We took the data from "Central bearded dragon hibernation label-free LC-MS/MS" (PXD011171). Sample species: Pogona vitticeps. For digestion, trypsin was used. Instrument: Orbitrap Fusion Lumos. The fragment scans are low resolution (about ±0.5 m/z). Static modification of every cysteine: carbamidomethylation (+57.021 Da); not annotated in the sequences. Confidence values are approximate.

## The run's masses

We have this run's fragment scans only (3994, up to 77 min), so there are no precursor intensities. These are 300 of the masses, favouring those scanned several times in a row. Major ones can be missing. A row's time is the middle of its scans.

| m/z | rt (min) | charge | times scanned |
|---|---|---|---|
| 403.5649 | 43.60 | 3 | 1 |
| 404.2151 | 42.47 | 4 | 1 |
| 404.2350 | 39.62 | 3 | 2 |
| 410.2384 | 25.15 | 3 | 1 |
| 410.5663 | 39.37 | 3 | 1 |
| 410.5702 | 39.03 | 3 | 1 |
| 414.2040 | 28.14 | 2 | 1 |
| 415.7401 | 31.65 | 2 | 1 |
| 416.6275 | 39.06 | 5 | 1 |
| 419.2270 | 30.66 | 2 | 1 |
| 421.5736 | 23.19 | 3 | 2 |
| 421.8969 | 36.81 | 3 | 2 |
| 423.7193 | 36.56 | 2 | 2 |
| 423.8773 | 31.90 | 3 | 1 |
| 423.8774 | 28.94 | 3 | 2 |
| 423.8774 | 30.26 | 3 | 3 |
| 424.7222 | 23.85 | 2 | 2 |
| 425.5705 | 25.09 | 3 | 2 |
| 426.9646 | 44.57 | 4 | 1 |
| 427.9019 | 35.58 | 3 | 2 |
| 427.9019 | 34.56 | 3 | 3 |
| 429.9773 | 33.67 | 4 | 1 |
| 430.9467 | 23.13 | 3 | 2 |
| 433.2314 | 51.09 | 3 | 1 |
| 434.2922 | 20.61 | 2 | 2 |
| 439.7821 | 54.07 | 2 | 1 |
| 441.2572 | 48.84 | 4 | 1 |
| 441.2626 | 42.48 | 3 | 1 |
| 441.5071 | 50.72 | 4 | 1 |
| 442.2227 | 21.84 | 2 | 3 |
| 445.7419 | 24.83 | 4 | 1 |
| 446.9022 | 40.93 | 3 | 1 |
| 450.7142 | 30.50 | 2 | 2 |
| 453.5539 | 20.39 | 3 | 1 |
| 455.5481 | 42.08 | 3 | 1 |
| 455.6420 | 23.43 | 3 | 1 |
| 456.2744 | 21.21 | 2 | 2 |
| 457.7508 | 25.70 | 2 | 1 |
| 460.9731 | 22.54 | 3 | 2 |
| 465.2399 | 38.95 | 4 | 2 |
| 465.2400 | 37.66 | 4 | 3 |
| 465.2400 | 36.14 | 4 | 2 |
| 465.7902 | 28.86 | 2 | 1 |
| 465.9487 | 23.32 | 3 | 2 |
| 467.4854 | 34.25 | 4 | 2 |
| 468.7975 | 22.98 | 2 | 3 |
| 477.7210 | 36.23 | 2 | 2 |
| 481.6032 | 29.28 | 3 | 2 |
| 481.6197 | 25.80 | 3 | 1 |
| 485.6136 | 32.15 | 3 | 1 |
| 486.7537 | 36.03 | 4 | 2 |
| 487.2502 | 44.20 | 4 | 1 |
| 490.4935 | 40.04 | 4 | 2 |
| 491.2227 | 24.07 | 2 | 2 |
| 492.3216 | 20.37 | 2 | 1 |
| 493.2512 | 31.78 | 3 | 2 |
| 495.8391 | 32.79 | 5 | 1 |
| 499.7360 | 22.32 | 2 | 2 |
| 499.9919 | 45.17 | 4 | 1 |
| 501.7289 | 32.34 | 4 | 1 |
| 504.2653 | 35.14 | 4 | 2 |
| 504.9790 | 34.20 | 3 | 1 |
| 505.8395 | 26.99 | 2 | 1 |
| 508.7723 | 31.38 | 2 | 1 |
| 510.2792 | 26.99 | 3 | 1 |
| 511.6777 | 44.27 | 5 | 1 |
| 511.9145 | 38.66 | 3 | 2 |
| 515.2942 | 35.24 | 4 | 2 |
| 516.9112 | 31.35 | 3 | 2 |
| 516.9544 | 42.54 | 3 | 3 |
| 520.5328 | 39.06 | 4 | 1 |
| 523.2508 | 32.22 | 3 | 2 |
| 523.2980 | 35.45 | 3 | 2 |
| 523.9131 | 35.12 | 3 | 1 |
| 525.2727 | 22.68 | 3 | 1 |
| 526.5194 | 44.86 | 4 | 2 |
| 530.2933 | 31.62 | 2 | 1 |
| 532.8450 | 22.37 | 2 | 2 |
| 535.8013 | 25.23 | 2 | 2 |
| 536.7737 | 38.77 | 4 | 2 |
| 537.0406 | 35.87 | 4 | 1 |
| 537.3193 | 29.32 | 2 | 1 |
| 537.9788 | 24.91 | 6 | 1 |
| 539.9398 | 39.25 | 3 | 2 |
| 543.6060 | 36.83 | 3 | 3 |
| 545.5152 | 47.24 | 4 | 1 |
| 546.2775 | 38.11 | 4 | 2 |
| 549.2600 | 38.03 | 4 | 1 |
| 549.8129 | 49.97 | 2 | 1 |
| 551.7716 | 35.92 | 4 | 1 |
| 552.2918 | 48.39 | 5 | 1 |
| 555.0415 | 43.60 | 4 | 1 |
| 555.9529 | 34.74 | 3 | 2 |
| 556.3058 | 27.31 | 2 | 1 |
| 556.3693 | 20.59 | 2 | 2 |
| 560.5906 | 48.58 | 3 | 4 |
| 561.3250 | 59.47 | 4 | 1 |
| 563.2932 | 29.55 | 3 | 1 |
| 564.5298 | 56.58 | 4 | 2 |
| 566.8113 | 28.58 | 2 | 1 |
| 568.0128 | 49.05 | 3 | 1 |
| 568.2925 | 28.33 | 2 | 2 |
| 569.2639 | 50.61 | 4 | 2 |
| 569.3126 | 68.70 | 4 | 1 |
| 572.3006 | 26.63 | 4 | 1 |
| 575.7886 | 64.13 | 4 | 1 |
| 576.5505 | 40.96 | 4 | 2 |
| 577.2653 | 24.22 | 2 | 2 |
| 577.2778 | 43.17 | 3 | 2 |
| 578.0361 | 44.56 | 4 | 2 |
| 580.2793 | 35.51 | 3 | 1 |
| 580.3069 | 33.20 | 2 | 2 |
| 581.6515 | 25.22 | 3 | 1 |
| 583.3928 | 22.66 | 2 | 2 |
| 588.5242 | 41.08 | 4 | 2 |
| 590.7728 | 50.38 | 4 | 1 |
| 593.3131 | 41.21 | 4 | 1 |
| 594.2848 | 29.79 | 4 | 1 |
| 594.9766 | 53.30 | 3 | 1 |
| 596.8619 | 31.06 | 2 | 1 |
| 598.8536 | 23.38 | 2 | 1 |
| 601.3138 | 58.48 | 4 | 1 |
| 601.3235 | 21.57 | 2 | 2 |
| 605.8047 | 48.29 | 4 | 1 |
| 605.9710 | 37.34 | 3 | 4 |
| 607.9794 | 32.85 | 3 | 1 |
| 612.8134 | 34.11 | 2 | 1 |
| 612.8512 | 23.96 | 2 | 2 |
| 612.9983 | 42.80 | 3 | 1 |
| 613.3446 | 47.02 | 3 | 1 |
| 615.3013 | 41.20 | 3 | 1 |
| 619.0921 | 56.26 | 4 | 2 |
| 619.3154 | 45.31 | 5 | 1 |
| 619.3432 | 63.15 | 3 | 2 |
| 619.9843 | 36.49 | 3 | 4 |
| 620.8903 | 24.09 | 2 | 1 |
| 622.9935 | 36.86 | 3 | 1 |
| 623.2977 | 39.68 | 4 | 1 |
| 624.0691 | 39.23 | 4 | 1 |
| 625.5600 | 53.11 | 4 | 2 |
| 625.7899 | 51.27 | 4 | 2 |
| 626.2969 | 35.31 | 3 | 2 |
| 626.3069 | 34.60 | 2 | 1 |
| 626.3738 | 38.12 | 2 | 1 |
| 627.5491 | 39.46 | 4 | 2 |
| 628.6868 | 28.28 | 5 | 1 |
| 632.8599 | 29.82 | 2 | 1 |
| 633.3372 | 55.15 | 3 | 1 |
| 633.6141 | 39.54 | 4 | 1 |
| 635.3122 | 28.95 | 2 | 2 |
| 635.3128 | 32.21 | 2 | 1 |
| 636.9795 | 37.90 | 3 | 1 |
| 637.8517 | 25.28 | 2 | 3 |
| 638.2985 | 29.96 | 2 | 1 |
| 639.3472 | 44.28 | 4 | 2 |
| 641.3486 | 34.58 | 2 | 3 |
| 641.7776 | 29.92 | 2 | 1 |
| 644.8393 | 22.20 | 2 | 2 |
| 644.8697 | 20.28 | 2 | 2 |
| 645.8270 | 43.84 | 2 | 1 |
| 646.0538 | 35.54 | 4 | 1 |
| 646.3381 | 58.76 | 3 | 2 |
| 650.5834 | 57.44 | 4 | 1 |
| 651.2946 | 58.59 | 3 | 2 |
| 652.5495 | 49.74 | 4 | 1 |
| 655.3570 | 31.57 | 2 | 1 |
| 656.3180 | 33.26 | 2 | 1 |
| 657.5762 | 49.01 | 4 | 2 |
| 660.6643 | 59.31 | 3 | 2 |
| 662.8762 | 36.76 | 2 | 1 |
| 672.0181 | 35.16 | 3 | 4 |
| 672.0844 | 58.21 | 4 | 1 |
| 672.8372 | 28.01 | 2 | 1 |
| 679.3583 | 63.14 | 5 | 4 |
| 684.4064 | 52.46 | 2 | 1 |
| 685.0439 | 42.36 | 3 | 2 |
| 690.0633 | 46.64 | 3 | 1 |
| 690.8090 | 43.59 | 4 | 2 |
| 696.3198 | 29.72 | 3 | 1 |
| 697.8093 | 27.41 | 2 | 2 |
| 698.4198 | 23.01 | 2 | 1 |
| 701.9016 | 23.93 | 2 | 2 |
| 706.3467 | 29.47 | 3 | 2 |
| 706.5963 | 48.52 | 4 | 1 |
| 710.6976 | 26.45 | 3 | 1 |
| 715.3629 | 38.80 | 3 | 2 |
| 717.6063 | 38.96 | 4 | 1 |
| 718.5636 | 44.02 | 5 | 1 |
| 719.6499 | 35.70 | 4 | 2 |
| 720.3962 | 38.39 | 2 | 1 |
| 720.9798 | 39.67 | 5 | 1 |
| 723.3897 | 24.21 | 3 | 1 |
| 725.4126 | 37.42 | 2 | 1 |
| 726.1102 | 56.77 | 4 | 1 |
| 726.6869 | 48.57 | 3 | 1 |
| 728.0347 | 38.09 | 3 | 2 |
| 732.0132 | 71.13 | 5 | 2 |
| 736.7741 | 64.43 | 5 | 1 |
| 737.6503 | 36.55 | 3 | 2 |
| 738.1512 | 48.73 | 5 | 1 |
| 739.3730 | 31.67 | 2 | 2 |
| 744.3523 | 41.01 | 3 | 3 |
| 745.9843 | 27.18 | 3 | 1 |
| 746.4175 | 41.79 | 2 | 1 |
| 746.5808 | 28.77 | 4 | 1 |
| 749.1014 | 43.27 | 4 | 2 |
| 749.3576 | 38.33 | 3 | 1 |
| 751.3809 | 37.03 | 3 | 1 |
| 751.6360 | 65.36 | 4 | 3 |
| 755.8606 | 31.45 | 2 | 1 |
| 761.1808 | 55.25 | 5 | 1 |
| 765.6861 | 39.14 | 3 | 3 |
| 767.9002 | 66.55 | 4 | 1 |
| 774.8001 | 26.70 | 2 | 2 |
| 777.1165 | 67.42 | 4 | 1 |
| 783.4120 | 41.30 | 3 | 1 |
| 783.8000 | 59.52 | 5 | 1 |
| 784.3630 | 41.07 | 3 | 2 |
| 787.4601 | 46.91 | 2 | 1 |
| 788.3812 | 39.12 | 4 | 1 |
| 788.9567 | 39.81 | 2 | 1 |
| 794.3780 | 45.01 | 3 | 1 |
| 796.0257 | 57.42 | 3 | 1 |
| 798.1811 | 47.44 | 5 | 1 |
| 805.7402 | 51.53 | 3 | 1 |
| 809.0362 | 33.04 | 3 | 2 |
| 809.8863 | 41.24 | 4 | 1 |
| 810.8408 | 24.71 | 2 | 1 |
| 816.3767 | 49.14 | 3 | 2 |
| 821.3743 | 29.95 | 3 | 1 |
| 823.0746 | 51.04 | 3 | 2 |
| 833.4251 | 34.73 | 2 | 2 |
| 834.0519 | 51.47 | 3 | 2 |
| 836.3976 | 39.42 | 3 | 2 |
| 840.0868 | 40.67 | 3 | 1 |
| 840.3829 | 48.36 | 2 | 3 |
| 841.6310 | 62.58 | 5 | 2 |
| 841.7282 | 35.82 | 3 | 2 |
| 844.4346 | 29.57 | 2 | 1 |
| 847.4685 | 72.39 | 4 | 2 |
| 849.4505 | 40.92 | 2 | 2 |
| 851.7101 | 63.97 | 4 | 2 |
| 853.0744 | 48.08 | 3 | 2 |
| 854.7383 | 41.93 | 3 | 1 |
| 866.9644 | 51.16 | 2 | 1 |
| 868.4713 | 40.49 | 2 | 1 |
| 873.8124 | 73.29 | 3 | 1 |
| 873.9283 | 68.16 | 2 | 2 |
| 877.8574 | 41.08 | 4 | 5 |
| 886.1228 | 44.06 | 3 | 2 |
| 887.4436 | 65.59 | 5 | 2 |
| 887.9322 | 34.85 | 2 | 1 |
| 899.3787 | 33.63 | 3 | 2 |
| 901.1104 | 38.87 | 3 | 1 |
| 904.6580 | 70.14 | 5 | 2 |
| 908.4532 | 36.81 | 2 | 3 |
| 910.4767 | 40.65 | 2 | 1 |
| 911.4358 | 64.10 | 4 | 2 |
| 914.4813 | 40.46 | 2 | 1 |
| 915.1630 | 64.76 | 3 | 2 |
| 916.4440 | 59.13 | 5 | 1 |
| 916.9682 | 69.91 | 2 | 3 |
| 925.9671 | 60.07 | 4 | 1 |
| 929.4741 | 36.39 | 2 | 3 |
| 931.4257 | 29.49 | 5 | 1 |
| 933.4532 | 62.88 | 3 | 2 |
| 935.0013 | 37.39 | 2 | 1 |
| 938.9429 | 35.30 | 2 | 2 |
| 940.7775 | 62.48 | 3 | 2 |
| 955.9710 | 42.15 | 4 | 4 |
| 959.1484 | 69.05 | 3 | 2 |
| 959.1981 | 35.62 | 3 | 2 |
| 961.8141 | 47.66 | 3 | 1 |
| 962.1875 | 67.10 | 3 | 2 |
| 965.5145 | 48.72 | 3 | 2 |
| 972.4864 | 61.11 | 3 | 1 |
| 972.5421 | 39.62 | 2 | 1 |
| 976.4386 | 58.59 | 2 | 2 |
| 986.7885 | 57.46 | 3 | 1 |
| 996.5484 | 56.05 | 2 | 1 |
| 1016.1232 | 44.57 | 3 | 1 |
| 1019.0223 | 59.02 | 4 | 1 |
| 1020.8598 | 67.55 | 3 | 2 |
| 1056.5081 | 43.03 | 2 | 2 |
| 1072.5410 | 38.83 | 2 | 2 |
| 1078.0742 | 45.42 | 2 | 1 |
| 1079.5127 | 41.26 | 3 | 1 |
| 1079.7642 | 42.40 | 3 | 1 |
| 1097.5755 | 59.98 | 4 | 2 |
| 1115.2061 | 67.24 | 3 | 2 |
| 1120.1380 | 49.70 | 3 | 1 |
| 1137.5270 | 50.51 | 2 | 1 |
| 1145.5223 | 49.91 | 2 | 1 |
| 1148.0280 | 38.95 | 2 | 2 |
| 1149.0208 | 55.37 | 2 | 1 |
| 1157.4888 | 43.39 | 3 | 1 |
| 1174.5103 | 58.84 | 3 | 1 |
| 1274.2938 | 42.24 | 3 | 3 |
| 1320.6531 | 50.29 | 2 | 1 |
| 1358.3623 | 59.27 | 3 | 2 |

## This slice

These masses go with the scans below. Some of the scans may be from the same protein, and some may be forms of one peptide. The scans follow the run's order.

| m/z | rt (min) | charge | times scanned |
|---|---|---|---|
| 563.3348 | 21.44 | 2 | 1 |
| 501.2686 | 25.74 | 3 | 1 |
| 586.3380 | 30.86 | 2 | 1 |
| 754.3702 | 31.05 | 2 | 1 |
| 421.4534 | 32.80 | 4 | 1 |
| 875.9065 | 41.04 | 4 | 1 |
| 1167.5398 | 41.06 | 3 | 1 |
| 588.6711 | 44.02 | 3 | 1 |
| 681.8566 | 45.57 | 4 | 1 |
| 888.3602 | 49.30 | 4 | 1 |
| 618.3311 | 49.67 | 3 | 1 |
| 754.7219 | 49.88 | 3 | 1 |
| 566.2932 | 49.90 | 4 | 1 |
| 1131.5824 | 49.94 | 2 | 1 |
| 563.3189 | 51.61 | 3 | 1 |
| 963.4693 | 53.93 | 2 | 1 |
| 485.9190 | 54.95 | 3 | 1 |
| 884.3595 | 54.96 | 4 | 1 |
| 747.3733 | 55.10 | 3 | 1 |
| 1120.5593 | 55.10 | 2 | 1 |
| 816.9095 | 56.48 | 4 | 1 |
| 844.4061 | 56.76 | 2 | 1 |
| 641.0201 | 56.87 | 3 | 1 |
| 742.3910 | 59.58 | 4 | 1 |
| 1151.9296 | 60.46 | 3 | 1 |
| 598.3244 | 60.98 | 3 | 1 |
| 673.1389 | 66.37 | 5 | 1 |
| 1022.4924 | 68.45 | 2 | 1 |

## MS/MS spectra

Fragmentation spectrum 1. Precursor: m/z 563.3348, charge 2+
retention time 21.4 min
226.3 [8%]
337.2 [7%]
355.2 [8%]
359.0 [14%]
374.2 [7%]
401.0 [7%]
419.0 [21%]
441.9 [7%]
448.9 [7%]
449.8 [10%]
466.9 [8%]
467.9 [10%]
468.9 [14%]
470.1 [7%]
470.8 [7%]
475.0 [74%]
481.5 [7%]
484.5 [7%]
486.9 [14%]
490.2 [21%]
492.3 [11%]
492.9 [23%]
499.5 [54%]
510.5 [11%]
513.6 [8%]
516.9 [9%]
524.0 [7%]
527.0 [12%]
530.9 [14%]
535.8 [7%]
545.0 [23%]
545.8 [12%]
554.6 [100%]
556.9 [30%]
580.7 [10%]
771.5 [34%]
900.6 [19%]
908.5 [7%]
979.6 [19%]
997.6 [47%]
Proposed sequence: KPEPKKEAAK [high, 99%]
Fragment assignments: 554.6 = precursor-H2O++ | 499.5 = y9++ | 997.6 = y9 | 771.5 = y7 | 979.6 = b9 | 900.6 = y8 | 355.2 = b3 | 226.3 = b2 | 337.2 = b3-H2O | 908.5 = b8 | 441.9 = y8-H2O++

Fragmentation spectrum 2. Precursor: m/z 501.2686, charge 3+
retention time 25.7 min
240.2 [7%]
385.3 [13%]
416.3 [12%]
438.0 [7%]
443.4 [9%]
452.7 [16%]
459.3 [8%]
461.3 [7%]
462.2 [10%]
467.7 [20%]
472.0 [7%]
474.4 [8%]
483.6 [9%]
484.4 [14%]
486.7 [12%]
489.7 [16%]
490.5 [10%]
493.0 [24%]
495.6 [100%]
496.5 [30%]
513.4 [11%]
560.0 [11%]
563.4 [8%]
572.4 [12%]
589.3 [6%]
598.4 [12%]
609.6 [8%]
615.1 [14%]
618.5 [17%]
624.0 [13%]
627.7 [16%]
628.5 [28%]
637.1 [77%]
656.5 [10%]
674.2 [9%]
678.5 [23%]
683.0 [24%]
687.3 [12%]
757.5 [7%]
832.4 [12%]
Proposed sequence: TKEEEKEDKPIR [high, 99%]
Fragment assignments: 637.1 = y10++ | 628.5 = y5 | 385.3 = y3 | 572.4 = y9++ | 513.4 = y4 | 443.4 = y7++ or b11+++ | 563.4 = y9-H2O++ | 757.5 = y6 | 438.0 = b7++ | 589.3 = a5

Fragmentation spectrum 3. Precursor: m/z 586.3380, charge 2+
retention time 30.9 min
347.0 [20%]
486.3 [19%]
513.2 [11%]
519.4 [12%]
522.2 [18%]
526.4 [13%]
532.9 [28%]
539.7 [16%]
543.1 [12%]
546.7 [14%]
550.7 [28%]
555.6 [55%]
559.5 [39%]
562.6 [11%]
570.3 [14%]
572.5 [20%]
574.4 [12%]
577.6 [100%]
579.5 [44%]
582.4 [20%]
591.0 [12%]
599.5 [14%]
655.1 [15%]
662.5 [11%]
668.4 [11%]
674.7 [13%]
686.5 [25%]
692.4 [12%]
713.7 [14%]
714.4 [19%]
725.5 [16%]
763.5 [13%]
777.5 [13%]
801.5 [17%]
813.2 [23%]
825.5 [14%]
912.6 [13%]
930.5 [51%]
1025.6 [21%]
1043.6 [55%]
Proposed sequence: KLEDNPKSLK [high, 99%]
Fragment assignments: 577.6 = precursor-H2O++ | 1043.6 = y9 | 930.5 = y8 | 686.5 = y6 | 1025.6 = b9 | 572.5 = y5 | 582.4 = b5-H2O | 486.3 = b4 | 801.5 = y7 | 825.5 = b7 | 912.6 = b8 | 668.4 = y6-H2O

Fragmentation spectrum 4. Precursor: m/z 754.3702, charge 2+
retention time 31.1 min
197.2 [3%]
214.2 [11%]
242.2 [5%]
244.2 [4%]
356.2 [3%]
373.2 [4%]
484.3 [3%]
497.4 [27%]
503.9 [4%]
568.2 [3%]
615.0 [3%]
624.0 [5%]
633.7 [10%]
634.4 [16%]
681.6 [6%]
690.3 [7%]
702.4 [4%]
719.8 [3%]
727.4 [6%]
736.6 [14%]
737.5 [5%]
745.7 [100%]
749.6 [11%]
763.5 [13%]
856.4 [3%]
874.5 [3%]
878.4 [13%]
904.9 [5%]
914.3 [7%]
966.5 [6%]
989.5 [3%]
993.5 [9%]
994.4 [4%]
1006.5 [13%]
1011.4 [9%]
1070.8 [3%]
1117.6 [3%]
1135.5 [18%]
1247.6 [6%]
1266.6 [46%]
Proposed sequence: QIMEQDEHPRPK [high, 99%]
Fragment assignments: 745.7 = precursor-H2O++ | 1266.6 = y10 | 497.4 = y4 | 1135.5 = y9 | 634.4 = y5 | 1006.5 = y8 | 878.4 = y7 | 763.5 = y6 | 214.2 = a2 | 633.7 = y10++ | 993.5 = b8-H2O | 1011.4 = b8 | 690.3 = y11++ | 1247.6 = b10-NH3 | 727.4 = b6-H2O | 242.2 = b2 | 244.2 = y2 | 503.9 = y8++ | 373.2 = b3 | 856.4 = b7-H2O | 484.3 = b4-H2O | 1117.6 = y9-H2O | 356.2 = b3-NH3 | 989.5 = y8-NH3 | 874.5 = b7

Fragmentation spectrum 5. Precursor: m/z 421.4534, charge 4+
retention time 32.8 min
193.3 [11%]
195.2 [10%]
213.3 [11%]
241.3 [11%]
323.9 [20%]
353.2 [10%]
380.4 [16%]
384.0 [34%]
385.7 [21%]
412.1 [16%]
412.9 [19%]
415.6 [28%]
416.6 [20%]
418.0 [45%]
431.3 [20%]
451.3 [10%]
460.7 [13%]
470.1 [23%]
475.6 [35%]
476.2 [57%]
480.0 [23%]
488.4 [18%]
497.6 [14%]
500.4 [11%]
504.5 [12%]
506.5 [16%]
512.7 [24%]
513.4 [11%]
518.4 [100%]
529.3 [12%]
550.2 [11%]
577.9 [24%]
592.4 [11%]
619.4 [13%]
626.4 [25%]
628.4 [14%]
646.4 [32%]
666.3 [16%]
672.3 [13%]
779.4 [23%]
Proposed sequence: EECDRYALKSQQR [high, 99%]
Fragment assignments: 518.4 = y4 | 475.6 = y11+++ | 384.0 = y9+++ | 646.4 = y5 | 323.9 = y5++ | 431.3 = y3 | 380.4 = y6++ | 497.6 = y8++ | 628.4 = y5-H2O | 672.3 = b5-H2O | 500.4 = y4-H2O

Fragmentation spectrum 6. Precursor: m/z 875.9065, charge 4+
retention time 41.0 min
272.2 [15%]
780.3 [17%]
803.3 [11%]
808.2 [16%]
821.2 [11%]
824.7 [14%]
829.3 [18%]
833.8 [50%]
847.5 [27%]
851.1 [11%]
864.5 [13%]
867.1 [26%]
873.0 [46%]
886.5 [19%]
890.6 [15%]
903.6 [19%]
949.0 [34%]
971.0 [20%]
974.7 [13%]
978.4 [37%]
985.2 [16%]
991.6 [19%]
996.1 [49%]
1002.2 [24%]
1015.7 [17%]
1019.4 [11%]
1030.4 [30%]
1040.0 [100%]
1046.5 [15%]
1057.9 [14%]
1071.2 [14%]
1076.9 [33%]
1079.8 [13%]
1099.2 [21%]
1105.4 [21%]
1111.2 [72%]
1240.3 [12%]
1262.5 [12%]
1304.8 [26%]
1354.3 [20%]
Proposed sequence: GITINASHVEYSTANRHYSHTDCPGHADYVK [fairly high, 90%]
Fragment assignments: 1111.2 = y29+++ or b20-H2O++ | 949.0 = y24+++ | 1304.8 = y22++ | 1354.3 = y23++ | 886.5 = y8 | 780.3 = b15++ | 272.2 = b3 | 1046.5 = y9 | 1262.5 = y11 | 1240.3 = y21++

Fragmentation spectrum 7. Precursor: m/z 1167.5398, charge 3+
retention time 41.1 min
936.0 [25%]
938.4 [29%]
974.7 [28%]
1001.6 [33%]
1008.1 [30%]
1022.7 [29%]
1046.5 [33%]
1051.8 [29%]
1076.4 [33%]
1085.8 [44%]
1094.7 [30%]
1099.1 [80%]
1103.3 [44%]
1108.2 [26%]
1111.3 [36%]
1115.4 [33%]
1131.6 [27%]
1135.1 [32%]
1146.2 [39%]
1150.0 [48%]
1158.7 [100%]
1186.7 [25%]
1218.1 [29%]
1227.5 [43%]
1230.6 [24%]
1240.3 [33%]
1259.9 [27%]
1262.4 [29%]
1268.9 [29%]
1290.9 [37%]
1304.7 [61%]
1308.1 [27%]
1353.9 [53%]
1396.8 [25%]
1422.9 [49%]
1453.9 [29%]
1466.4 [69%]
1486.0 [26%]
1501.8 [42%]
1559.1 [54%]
Same neutral mass as scan 6, in a different charge state and at about the same time. The peaks in common include scan 6's y9, y11, y21++, y22++ and y23++.
Proposed sequence: GITINASHVEYSTANRHYSHTDCPGHADYVK [high, 99%]
Fragment assignments: 1158.7 = y20++ | 1466.4 = y25++ | 1304.7 = y22++ | 1559.1 = y27++ | 1353.9 = y23++ | 1422.9 = y24++ | 1501.8 = y26++ | 1240.3 = y21++ | 1001.6 = y26+++ | 1115.4 = y19++ | 1046.5 = y9 | 1008.1 = b18++ | 1262.4 = y11 | 1051.8 = b19++ | 1022.7 = b10 | 1453.9 = b26++ | 1308.1 = b23++

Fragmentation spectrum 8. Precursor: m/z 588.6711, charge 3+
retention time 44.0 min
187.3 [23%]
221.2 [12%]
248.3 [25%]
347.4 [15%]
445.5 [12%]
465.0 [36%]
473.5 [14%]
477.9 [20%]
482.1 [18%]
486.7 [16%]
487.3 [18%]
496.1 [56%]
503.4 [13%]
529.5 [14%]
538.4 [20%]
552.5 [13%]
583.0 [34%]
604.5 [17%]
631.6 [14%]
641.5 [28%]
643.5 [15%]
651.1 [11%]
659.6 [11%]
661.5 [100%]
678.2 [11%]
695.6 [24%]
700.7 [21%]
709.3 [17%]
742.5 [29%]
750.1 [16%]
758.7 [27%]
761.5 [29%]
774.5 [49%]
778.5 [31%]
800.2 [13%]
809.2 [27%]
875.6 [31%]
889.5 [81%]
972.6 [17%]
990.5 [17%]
Proposed sequence: FTLREGGKTIGTGVVTK [high, 99%]
Fragment assignments: 661.5 = y7 | 889.5 = b8 | 496.1 = b9++ | 774.5 = y8 | 583.0 = precursor-H2O+++ | 875.6 = y9 | 761.5 = b7 | 809.2 = y16++ | 758.7 = y15++ | 248.3 = y2 | 700.7 = b14-H2O++ | 709.3 = b14++ | 604.5 = y6 | 972.6 = b9-H2O | 990.5 = b9 | 347.4 = y3 | 643.5 = y7-H2O | 473.5 = b14+++ | 631.6 = b12++ | 503.4 = y5 | 552.5 = b10++ | 445.5 = b8++ | 221.2 = a2 | 651.1 = b13-H2O++

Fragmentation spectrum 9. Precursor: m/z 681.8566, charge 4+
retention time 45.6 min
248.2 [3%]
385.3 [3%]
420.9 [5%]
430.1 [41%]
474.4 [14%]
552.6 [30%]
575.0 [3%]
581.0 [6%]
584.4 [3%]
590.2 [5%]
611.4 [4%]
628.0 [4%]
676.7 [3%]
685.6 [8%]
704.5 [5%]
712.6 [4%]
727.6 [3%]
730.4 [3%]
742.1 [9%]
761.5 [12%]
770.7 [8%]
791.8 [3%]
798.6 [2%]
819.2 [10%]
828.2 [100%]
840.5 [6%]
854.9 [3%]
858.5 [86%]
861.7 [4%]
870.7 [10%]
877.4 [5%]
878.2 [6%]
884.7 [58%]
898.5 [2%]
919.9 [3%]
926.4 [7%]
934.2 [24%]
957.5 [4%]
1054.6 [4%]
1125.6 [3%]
Proposed sequence: no peptide assigned

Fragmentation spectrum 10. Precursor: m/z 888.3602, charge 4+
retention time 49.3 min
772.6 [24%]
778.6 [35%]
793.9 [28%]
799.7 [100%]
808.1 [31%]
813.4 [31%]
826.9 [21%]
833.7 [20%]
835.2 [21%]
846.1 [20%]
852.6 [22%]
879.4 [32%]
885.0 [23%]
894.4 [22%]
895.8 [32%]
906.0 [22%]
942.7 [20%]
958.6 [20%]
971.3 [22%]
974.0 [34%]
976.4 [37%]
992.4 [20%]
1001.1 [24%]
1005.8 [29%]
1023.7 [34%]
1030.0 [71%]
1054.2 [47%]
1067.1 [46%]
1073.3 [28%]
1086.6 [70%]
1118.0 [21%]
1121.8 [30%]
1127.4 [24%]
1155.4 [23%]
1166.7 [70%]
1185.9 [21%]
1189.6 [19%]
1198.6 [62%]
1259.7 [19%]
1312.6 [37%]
Proposed sequence: CLCFSDENEPQCCM[Oxidation]M[Oxidation]DNWRPCQPLKSR [low, 60%]
Fragment assignments: 799.7 = y18+++ | 1198.6 = y18++ | 1005.8 = y15++ | 1127.4 = a9 | 1155.4 = b9 | 894.4 = b7-H2O | 852.6 = y13++ | 1189.6 = y18-H2O++

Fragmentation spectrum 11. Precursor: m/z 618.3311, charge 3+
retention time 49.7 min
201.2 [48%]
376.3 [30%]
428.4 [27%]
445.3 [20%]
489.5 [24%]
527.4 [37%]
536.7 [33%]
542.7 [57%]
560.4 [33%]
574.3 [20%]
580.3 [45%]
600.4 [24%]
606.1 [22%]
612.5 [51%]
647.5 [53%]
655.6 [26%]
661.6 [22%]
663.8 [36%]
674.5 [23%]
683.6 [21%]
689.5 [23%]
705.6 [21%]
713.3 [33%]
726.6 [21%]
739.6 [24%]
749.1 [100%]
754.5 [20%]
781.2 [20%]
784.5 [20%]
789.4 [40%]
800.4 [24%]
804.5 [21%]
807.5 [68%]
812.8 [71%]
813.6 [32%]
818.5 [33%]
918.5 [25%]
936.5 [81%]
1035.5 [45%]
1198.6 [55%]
Proposed sequence: DLKAVKYVECSALTQK [high, 99%]
Fragment assignments: 749.1 = y13++ | 936.5 = y8 | 812.8 = y14++ | 807.5 = y7 | 542.7 = y14+++ | 1198.6 = y10 | 647.5 = y6 | 612.5 = precursor-H2O+++ | 201.2 = a2 | 1035.5 = y9 | 580.3 = y15+++ | 527.4 = b5 | 663.8 = y11++ | 713.3 = y12++ | 818.5 = b7 | 560.4 = y5 | 376.3 = y3 | 428.4 = b4 | 655.6 = b6 | 918.5 = y8-H2O | 739.6 = b13++ | 489.5 = y4 | 781.2 = b14-H2O++

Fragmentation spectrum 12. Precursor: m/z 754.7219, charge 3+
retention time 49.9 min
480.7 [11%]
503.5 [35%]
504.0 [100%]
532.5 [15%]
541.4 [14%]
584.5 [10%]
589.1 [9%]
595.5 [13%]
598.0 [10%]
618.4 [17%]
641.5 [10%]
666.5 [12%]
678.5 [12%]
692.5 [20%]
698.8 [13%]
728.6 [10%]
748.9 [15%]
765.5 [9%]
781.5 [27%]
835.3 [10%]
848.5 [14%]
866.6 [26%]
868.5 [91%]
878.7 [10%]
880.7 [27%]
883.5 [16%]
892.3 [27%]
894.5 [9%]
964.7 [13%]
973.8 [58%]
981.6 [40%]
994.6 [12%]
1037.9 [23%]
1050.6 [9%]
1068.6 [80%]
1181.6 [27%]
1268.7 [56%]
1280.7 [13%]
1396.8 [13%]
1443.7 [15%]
Proposed sequence: STKYDASLKSLSISYDPSTAK [high, 99%]
Fragment assignments: 504.0 = y14+++ | 868.5 = y8 | 1068.6 = y10 | 973.8 = y18++ | 1268.7 = y12 | 981.6 = y9 | 503.5 = y5 | 781.5 = y7 | 880.7 = b16++ | 892.3 = y17++ | 1181.6 = y11 | 866.6 = b8 | 1037.9 = y19++ | 618.4 = y6 | 532.5 = b10-H2O++ | 748.9 = precursor-H2O+++ | 848.5 = b8-H2O | 541.4 = b10++ | 698.8 = y13++ | 1396.8 = y13 | 666.5 = b6 | 994.6 = b9 | 598.0 = b11++ | 641.5 = b12++ | 589.1 = b11-H2O++ or y17-H2O+++

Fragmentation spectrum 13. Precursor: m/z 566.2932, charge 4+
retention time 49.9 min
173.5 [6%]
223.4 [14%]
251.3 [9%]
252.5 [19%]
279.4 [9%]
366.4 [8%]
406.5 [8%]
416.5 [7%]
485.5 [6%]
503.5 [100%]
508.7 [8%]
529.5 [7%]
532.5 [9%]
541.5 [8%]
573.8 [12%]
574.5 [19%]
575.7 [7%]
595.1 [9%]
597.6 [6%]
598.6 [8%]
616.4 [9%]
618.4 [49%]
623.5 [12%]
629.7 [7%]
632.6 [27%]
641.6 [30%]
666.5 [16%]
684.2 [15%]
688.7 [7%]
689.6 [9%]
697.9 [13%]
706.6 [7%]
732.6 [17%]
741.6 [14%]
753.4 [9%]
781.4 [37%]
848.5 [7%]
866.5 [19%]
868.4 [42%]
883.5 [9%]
Same neutral mass as scan 12, at another charge and at about the same time. The peaks in common include that scan's b6, b8, b10++, b12++, y5, y6, y7 and y8.
Proposed sequence: STKYDASLKSLSISYDPSTAK [high, 99%]
Fragment assignments: 503.5 = y5 | 618.4 = y6 | 868.4 = y8 | 781.4 = y7 | 641.6 = b12++ | 632.6 = b12-H2O++ | 252.5 = y5++ | 866.5 = b8 | 732.6 = b14-H2O++ | 666.5 = b6 | 741.6 = b14++ | 697.9 = b13++ | 532.5 = b10-H2O++ | 595.1 = y17+++ | 753.4 = b7 | 541.5 = b10++ | 848.5 = b8-H2O | 485.5 = y5-H2O

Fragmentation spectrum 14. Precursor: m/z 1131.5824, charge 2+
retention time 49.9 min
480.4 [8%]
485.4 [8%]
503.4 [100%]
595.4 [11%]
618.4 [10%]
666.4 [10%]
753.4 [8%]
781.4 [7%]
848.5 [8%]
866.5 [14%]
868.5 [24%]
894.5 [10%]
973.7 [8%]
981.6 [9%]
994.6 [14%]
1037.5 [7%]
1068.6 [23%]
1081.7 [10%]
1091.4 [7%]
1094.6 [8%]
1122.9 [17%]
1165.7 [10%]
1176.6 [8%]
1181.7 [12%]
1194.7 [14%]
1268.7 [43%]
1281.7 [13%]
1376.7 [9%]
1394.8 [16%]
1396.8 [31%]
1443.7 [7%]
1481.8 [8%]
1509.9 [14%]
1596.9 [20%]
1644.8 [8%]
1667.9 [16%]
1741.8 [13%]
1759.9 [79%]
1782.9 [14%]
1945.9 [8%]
The same neutral mass as scan 12, at another charge and at about the same time. The peaks in common include scan 12's y8, y9, y10, y11, y12, y13, y18++ and y19++.
Proposed sequence: STKYDASLKSLSISYDPSTAK [high, 99%]
Fragment assignments: 503.4 = y5 | 1759.9 = b16 | 1268.7 = y12 | 1396.8 = y13 | 868.5 = y8 | 1068.6 = y10 | 1596.9 = y15 | 1122.9 = precursor-H2O++ | 1394.8 = b13 | 1667.9 = y16 | 1194.7 = b11 | 866.5 = b8 | 994.6 = b9 | 1782.9 = y17 | 1509.9 = y14 | 1741.8 = b16-H2O | 1281.7 = b12 | 1181.7 = y11 | 595.4 = b5 | 1081.7 = b10 | 618.4 = y6 | 666.4 = b6 | 1376.7 = b13-H2O | 981.6 = y9 | 848.5 = b8-H2O | 973.7 = y18++ | 1481.8 = b14 | 485.4 = y5-H2O | 480.4 = b4 | 1945.9 = y18 | 1176.6 = b11-H2O | 1644.8 = b15 | 753.4 = b7 | 1037.5 = y19++ | 781.4 = y7

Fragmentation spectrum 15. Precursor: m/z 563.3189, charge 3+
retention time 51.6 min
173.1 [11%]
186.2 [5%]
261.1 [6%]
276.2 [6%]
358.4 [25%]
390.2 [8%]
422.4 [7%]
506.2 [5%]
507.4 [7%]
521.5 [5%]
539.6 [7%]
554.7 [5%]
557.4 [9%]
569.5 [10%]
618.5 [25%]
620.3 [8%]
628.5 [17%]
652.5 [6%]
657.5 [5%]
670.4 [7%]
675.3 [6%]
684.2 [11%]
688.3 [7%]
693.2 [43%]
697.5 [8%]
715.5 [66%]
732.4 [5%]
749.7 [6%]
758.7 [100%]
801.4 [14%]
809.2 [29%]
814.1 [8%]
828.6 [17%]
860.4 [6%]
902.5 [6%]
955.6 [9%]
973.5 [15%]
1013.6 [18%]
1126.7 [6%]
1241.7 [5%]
Proposed sequence: ATMEELGKLPPVFKK [high, 99%]
Fragment assignments: 758.7 = y13++ | 715.5 = y6 | 693.2 = y12++ | 809.2 = y14++ | 618.5 = y5 | 358.4 = y6++ | 1013.6 = y9 | 828.6 = y7 | 628.5 = y11++ | 973.5 = b9 | 684.2 = y12-H2O++ | 173.1 = b2 | 557.4 = precursor-H2O+++ | 955.6 = b9-H2O | 697.5 = y6-H2O | 422.4 = y3 | 507.4 = y9++ | 539.6 = y14+++ | 860.4 = b8 | 276.2 = a3 | 1126.7 = y10 | 261.1 = y4++ | 675.3 = b6 | 506.2 = y13+++ | 521.5 = y4 | 732.4 = b7

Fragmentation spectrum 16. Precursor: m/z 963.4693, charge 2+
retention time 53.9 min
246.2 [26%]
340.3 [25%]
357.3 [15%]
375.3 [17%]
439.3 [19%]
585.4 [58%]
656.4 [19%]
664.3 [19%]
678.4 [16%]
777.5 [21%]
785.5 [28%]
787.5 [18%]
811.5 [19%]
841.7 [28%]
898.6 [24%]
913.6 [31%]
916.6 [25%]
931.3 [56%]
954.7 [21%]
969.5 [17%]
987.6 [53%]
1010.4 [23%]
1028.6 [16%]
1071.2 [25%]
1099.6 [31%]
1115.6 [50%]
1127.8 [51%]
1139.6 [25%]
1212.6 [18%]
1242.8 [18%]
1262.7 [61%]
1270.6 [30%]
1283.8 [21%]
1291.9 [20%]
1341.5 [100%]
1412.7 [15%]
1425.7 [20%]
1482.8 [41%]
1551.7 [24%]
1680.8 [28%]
Proposed sequence: AGDEAGYFKAEMAPIEVK [high, 99%]
Fragment assignments: 1341.5 = b13 | 1262.7 = y11 | 585.4 = y5 | 987.6 = y9 | 1115.6 = y10 | 1482.8 = y13 | 1270.6 = b12 | 1680.8 = b16 | 246.2 = y2 | 1139.6 = b11 | 916.6 = y8 | 898.6 = y8-H2O | 1551.7 = b15 | 1010.4 = b10 | 777.5 = y14++ | 954.7 = precursor-H2O++ | 1425.7 = y12 | 664.3 = b7 | 656.4 = y6 | 811.5 = b8 | 787.5 = y7 | 969.5 = y9-H2O | 375.3 = y3 | 357.3 = y3-H2O

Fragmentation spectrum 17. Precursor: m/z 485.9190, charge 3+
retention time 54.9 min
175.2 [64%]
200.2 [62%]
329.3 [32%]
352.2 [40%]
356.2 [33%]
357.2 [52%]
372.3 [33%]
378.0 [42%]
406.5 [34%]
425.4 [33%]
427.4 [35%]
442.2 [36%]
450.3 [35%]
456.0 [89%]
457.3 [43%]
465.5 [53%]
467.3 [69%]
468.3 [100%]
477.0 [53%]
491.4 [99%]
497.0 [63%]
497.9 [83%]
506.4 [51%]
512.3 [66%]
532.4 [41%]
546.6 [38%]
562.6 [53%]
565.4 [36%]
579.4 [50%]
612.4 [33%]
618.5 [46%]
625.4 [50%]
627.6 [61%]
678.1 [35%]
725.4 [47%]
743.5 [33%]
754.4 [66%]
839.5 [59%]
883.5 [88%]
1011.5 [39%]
Proposed sequence: TTELQEELSHLR [high, 99%]
Fragment assignments: 883.5 = y7 | 512.3 = y4 | 754.4 = y6 | 175.2 = y1 | 627.6 = y10++ | 506.4 = y8++ | 625.4 = y5 | 378.0 = y6++ | 1011.5 = y8 | 442.2 = y7++ | 678.1 = y11++ | 425.4 = y3

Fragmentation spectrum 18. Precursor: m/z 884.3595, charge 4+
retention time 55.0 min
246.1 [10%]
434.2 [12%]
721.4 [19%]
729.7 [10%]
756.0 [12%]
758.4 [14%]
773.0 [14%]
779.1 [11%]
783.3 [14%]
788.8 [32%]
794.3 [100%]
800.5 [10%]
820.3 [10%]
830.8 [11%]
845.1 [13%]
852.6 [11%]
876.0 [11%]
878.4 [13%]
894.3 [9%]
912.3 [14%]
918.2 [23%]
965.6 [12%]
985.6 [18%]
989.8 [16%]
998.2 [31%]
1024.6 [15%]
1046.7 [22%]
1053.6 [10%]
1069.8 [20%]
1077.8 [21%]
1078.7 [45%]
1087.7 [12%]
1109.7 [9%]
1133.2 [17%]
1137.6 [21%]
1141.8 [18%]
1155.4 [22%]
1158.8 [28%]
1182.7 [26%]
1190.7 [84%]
Proposed sequence: CLCFSDENEPQCCMM[Oxidation]DNWRPCQPLKSR [medium, 80%]; alternatively CLCFSDENEPQCCM[Oxidation]MDNWRPCQPLKSR [very low, 20%]
Too few site-determining ions to place the modification firmly.
Fragment assignments for the leading candidate: 794.3 = y18+++ | 1190.7 = y18++ | 998.2 = y15++ | 918.2 = y14++ or y21+++ | 1155.4 = b9 | 1137.6 = b9-H2O | 721.4 = y11++ | 985.6 = y8 | 1141.8 = y9 | 1133.2 = y17-H2O++ | 989.8 = b15++ | 783.3 = b6 | 912.3 = b7 | 434.2 = b3 | 852.6 = y13++ | 779.1 = y12++ | 246.1 = a2 | 894.3 = b7-H2O

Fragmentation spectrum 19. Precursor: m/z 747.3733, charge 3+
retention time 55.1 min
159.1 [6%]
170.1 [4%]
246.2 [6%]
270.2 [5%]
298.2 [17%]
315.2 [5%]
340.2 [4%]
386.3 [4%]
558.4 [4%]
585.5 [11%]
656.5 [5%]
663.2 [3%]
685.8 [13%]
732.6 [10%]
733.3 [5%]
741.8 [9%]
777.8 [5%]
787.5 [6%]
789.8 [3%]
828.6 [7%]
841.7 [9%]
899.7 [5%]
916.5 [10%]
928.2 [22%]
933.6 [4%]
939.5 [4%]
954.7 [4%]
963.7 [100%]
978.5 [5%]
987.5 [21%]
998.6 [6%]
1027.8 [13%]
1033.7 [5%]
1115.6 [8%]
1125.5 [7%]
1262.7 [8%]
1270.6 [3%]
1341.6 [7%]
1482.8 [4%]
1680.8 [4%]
Relative to scan 16, the neutral mass is about 314.17 Da heavier. The peaks in common include that scan's y6, y7, y8, y9, y10, y11, y13 and y14++. Shifted by that mass: that scan's b7 to 978.5 (b9 here), b8 to 1125.5 (b10 here).
Proposed sequence: WKAGDEAGYFKAEMAPIEVK [high, 99%]
Fragment assignments: 963.7 = y18++ | 928.2 = y17++ | 987.5 = y9 | 298.2 = b2-NH3 | 1027.8 = y19++ | 685.8 = y19+++ | 585.5 = y5 | 916.5 = y8 | 841.7 = y15++ | 1115.6 = y10 | 1262.7 = y11 | 1125.5 = b10 | 828.6 = b15++ | 787.5 = y7 | 246.2 = y2 | 315.2 = b2 | 978.5 = b9 | 777.8 = y14++ | 656.5 = y6 | 899.7 = y16++ | 954.7 = y18-H2O++ | 933.6 = b17++ | 1482.8 = y13 | 386.3 = b3 | 663.2 = b12++

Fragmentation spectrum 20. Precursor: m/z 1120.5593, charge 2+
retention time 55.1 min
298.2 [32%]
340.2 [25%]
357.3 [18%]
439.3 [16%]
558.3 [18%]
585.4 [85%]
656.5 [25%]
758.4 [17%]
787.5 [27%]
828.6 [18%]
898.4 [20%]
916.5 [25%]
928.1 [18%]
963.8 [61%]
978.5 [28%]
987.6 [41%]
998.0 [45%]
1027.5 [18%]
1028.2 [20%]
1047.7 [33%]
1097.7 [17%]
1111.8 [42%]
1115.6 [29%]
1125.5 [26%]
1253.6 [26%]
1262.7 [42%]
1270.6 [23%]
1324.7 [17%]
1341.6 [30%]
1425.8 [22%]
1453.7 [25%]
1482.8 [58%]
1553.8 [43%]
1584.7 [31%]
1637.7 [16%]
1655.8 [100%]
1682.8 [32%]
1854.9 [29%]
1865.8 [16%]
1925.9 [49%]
Same neutral mass as scan 19, in a different charge state and at about the same time. The peaks in common include scan 19's y8, y9, y10, y11, y13, y17++, y18++ and y19++.
Proposed sequence: WKAGDEAGYFKAEMAPIEVK [high, 99%]
Fragment assignments: 1655.8 = b15 | 585.4 = y5 | 963.8 = y18++ | 1482.8 = y13 | 1925.9 = y18 | 998.0 = b18++ | 1553.8 = y14 | 1111.8 = precursor-H2O++ | 1262.7 = y11 | 987.6 = y9 | 1047.7 = b19++ | 298.2 = b2-NH3 | 1682.8 = y15 | 1584.7 = b14 | 1854.9 = y17 | 1115.6 = y10 | 978.5 = b9 | 787.5 = y7 | 1125.5 = b10 | 1253.6 = b11 | 1453.7 = b13 | 656.5 = y6 | 916.5 = y8 | 1425.8 = y12 | 898.4 = y8-H2O | 558.3 = b5 | 928.1 = y17++ | 828.6 = b15++ | 1027.5 = y19++ | 357.3 = y3-H2O | 758.4 = b7 | 1324.7 = b12 | 1097.7 = y10-H2O | 1865.8 = b17 | 1637.7 = b15-H2O

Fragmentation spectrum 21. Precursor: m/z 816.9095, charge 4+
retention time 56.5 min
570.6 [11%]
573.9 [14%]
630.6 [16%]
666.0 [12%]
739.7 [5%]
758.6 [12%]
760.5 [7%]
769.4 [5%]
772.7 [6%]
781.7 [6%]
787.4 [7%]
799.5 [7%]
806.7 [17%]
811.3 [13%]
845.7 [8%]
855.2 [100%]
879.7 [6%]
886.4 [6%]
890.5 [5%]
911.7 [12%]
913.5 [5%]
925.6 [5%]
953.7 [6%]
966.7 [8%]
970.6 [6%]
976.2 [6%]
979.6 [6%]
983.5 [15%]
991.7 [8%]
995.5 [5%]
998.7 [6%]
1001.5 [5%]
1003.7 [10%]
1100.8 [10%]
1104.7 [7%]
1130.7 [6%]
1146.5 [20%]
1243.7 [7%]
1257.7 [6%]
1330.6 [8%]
Proposed sequence: SPDEGAETPVYLALLPPGAEGPHGQYVSEKR [fairly high, 90%]
Fragment assignments: 855.2 = y16++ | 1146.5 = b11 | 806.7 = y15++ | 630.6 = b12++ | 983.5 = b10 | 573.9 = b11++ | 666.0 = b13++ | 911.7 = y17++ | 570.6 = y16+++ | 1003.7 = y19++ | 1330.6 = b13 | 787.4 = b8 | 1257.7 = y11 | 769.4 = b8-H2O

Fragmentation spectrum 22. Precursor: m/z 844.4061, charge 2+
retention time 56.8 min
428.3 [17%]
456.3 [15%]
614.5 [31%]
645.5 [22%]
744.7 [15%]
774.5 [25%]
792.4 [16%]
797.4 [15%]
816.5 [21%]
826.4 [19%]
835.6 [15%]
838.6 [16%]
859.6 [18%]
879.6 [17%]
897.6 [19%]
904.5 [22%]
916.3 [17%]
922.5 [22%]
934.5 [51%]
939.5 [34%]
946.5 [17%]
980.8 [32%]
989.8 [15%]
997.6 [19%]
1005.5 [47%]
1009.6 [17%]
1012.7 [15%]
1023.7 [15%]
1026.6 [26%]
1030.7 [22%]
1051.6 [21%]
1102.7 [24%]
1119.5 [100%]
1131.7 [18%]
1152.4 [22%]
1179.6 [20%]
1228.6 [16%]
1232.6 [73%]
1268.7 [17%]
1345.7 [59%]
Proposed sequence: GDGILLNACCPGWVR [high, 99%]
Fragment assignments: 1119.5 = y9 | 1232.6 = y10 | 1345.7 = y11 | 934.5 = y7 | 1005.5 = y8 | 614.5 = y5 | 774.5 = y6 | 428.3 = a5 | 1228.6 = b12 | 835.6 = precursor-H2O++ | 456.3 = b5

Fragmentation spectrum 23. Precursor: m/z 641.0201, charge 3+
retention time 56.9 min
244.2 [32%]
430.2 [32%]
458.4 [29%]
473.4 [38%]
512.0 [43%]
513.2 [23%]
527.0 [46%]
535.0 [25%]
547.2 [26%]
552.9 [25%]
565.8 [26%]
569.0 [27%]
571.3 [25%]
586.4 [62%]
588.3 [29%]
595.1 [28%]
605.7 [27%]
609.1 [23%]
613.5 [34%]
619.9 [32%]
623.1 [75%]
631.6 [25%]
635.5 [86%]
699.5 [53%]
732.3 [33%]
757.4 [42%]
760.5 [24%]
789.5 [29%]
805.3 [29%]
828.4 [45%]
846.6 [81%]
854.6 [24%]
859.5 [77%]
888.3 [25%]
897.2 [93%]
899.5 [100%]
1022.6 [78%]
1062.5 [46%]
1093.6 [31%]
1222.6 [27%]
Proposed sequence: KTDILADAAYCILTKPK [high, 99%]
Fragment assignments: 899.5 = b9 | 897.2 = y16++ | 846.6 = y15++ | 1022.6 = y8 | 859.5 = y7 | 586.4 = y5 | 699.5 = y6 | 1062.5 = b10 | 828.4 = b8 | 512.0 = y8++ | 757.4 = b7 | 473.4 = y4 | 732.3 = y13++ | 244.2 = y2 | 430.2 = y7++ or a4 | 1093.6 = y9 | 458.4 = b4 | 1222.6 = b11 | 547.2 = y9++ | 631.6 = y11-H2O++ | 888.3 = b16++ or y16-H2O++ | 571.3 = b5

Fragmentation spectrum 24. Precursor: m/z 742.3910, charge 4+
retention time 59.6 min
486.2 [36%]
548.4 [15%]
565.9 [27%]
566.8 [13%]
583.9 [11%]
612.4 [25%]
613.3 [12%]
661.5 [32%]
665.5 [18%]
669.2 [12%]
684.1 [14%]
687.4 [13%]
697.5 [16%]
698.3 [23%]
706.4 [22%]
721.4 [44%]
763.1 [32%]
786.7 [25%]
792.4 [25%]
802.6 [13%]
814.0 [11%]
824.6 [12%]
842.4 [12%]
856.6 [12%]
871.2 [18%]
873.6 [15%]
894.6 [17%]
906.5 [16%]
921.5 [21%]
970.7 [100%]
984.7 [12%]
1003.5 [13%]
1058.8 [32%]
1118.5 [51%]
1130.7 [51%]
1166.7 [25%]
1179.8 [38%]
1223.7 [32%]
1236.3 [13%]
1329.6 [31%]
Proposed sequence: IVSYHSVGCDPNIMGIGPVPAITEALKK [fairly high, 90%]
Fragment assignments: 970.7 = y9 | 1118.5 = b10 | 1130.7 = b22-H2O++ | 486.2 = y9++ | 763.1 = y15++ | 1223.7 = y12 | 1329.6 = b12 | 612.4 = y12++ | 1166.7 = y11 | 665.5 = b12++ | 697.5 = y14++ | 873.6 = y8 | 802.6 = y7 | 687.4 = b6 | 1003.5 = b9 | 856.6 = y8-NH3 | 669.2 = y13++ or b6-H2O | 583.9 = y11++

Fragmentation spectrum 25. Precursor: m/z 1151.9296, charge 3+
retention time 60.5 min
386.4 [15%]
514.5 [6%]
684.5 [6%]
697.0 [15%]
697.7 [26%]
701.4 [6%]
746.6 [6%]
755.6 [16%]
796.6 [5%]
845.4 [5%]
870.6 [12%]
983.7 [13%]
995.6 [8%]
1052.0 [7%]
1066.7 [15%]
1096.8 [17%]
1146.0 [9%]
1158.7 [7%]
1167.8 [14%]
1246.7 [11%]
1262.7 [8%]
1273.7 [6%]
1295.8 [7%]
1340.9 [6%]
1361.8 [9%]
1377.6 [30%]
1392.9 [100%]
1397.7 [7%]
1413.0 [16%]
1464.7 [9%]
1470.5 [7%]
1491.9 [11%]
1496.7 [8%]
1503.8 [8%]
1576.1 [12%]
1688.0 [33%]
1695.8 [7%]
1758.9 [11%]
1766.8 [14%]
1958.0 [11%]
Proposed sequence: MGNPDDAPYDAIHVGAAAPVVPQALIDQLKPGGR [high, 99%]
Fragment assignments: 1392.9 = y13 | 1688.0 = y16 | 1377.6 = y27++ | 1096.8 = y10 | 755.6 = y7 | 1413.0 = y28++ | 386.4 = y4 | 697.0 = y13++ | 1766.8 = b18 | 1167.8 = y11 | 983.7 = y9 | 870.6 = y8 | 1491.9 = y14 | 1958.0 = y20 | 1496.7 = b14 | 1295.8 = y12 | 1695.8 = b17 | 1397.7 = b13 | 1470.5 = y29++ | 514.5 = y5 | 746.6 = y14++ | 701.4 = b7

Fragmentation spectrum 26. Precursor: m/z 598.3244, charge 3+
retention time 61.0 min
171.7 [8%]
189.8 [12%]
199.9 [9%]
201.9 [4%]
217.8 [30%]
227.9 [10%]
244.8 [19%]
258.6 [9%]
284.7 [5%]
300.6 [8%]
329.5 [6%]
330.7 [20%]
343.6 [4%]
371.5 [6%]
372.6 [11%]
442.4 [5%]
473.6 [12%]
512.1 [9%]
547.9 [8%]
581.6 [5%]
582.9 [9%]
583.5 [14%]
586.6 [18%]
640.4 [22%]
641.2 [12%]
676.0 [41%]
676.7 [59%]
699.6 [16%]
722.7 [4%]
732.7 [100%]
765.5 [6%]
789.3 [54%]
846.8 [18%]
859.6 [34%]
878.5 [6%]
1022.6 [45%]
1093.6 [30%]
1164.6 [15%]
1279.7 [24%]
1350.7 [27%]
Compared with scan 23, this peptide measures about 128.09 Da lighter. Recurring here: that scan's y5, y6, y7, y8, y8++, y9, y13++ and y15++.
Proposed sequence: TDILADAAYCILTKPK [high, 99%]
Fragment assignments: 732.7 = y13++ | 789.3 = y14++ | 1022.6 = y8 | 676.0 = y12++ | 859.6 = y7 | 1093.6 = y9 | 1350.7 = y12 | 1279.7 = y11 | 640.4 = y11++ | 846.8 = y15++ | 586.6 = y5 | 699.6 = y6 | 1164.6 = y10 | 473.6 = y4 | 372.6 = y3 | 512.1 = y8++ | 582.9 = y10++

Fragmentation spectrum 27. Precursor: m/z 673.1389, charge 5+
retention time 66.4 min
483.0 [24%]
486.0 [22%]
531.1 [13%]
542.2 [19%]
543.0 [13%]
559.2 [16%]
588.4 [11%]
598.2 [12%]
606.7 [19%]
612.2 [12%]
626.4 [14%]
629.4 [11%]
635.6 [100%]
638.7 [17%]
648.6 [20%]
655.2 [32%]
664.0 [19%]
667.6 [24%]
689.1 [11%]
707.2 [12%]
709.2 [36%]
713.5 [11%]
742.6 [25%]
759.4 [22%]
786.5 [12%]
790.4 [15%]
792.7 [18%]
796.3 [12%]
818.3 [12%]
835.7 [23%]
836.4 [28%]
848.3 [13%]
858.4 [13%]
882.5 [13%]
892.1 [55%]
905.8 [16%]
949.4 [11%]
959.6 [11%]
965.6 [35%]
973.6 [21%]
Proposed sequence: SEHEEFVEVGRLAPSDYFGEIALLMNRPR [high, 99%]
Fragment assignments: 635.6 = y11++ | 892.1 = b16++ | 709.2 = y12++ | 655.2 = y5-H2O | 742.6 = b13++ | 483.0 = b4 | 759.4 = b6 or y20+++ | 973.6 = b17++ | 542.2 = y4 | 858.4 = b7 | 848.3 = y14++ | 612.2 = b5 | 786.5 = y6

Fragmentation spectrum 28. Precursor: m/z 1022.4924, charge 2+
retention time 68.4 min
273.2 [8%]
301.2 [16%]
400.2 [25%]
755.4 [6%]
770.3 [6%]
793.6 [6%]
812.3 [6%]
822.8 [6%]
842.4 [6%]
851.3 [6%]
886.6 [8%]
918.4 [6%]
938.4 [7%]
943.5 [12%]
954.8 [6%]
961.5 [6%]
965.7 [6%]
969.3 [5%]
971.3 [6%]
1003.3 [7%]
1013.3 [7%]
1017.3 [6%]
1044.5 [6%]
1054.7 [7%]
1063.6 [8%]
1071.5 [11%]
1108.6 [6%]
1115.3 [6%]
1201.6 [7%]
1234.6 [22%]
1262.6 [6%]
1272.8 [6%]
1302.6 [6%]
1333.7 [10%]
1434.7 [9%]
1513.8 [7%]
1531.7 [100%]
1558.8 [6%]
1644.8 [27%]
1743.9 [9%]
Proposed sequence: NWVLPTVYQGMYNAMTR [high, 99%]
Fragment assignments: 1531.7 = y13 | 1644.8 = y14 | 400.2 = b3 | 1234.6 = y10 | 301.2 = b2 | 943.5 = y8 | 1071.5 = y9 | 1333.7 = y11 | 1743.9 = y15 | 1434.7 = y12 or b12-H2O | 273.2 = a2 | 886.6 = y7 | 1513.8 = y13-H2O | 965.7 = y16++ | 793.6 = b7-NH3 | 755.4 = y6

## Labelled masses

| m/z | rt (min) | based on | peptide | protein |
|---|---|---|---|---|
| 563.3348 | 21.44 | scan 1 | KPEPKKEAAK | MYL4 |
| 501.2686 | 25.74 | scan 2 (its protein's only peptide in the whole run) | TKEEEKEDKPIR | PSMC2 (rests on one peptide) |
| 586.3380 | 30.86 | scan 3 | KLEDNPKSLK | EEF1A2 |
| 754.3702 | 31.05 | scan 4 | QIMEQDEHPRPK | ACAA2 |
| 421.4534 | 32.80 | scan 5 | EECDRYALKSQQR | ACAA2 |
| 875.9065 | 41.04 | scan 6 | GITINASHVEYSTANRHYSHTDCPGHADYVK | TUFM |
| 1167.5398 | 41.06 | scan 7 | GITINASHVEYSTANRHYSHTDCPGHADYVK | TUFM |
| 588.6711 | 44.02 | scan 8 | FTLREGGKTIGTGVVTK | TUFM |
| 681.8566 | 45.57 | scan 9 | not assigned | - |
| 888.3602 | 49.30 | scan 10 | CLCFSDENEPQCCM[Oxidation]M[Oxidation]DNWRPCQPLKSR (uncertain) | Carbonic anhydrase (A0A6J0UUZ8), if the peptide is right |
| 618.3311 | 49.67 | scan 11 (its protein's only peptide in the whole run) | DLKAVKYVECSALTQK | CDC42 (rests on one peptide) |
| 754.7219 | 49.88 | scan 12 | STKYDASLKSLSISYDPSTAK | Carbonic anhydrase (A0A6J0UUZ8) |
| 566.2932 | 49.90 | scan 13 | STKYDASLKSLSISYDPSTAK | Carbonic anhydrase (A0A6J0UUZ8) |
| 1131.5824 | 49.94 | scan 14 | STKYDASLKSLSISYDPSTAK | Carbonic anhydrase (A0A6J0UUZ8) |
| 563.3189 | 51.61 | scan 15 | ATMEELGKLPPVFKK | ACAA2 |
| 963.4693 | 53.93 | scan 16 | AGDEAGYFKAEMAPIEVK | ACAA2 |
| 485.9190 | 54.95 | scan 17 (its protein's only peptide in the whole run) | TTELQEELSHLR | MTFR1L (rests on one peptide) |
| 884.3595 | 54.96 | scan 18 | CLCFSDENEPQCCMM[Oxidation]DNWRPCQPLKSR (site uncertain) | Carbonic anhydrase (A0A6J0UUZ8) |
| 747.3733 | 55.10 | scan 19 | WKAGDEAGYFKAEMAPIEVK | ACAA2 |
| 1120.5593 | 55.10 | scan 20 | WKAGDEAGYFKAEMAPIEVK | ACAA2 |
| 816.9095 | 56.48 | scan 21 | SPDEGAETPVYLALLPPGAEGPHGQYVSEKR | carbonyl reductase (NADPH) (A0A6J0TFR2) |
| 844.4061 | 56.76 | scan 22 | GDGILLNACCPGWVR | carbonyl reductase (NADPH) (A0A6J0TFR2) |
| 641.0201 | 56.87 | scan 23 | KTDILADAAYCILTKPK | HSDL2 |
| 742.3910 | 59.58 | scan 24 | IVSYHSVGCDPNIMGIGPVPAITEALKK | ACAA2 |
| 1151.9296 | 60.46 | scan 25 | MGNPDDAPYDAIHVGAAAPVVPQALIDQLKPGGR | PCMT1 |
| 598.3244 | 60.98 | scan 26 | TDILADAAYCILTKPK | HSDL2 |
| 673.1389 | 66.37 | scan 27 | SEHEEFVEVGRLAPSDYFGEIALLMNRPR | PRKAR1A |
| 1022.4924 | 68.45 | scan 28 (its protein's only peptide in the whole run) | NWVLPTVYQGMYNAMTR | Aflatoxin B1 aldehyde reductase member 4-like isoform X1 (A0ABM5EKA7) (rests on one peptide) |

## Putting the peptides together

- Scans 4, 5, 15, 16, 19, 20 and 24: 6 peptides of 3-ketoacyl-CoA thiolase, mitochondrial (ACAA2, A0A6J0VCB2). These scans cover residues 177-209, 215-241 and 279-306 of its 397 residues.
- Scans 6, 7 and 8: 2 peptides of Elongation factor Tu (TUFM, A0ABM5GSM8). These scans cover residues 113-143 and 430-446 of its 458 residues.
- Scans 12, 13, 14 and 18: 2 peptides of Carbonic anhydrase (LOC110086873, A0A6J0UUZ8). These scans cover residues 37-57 and 227-253 of its 260 residues. Scan 10 may belong here too.
- Scans 21 and 22: 2 peptides of carbonyl reductase (NADPH) (LOC110076832, A0A6J0TFR2). These scans cover residues 217-231 and 242-272 of its 276 residues.
- Scans 23 and 26: 2 peptides of Hydroxysteroid dehydrogenase-like protein 2 (HSDL2, A0ABM5FRS7). These scans cover residues 220-236 of its 442 residues.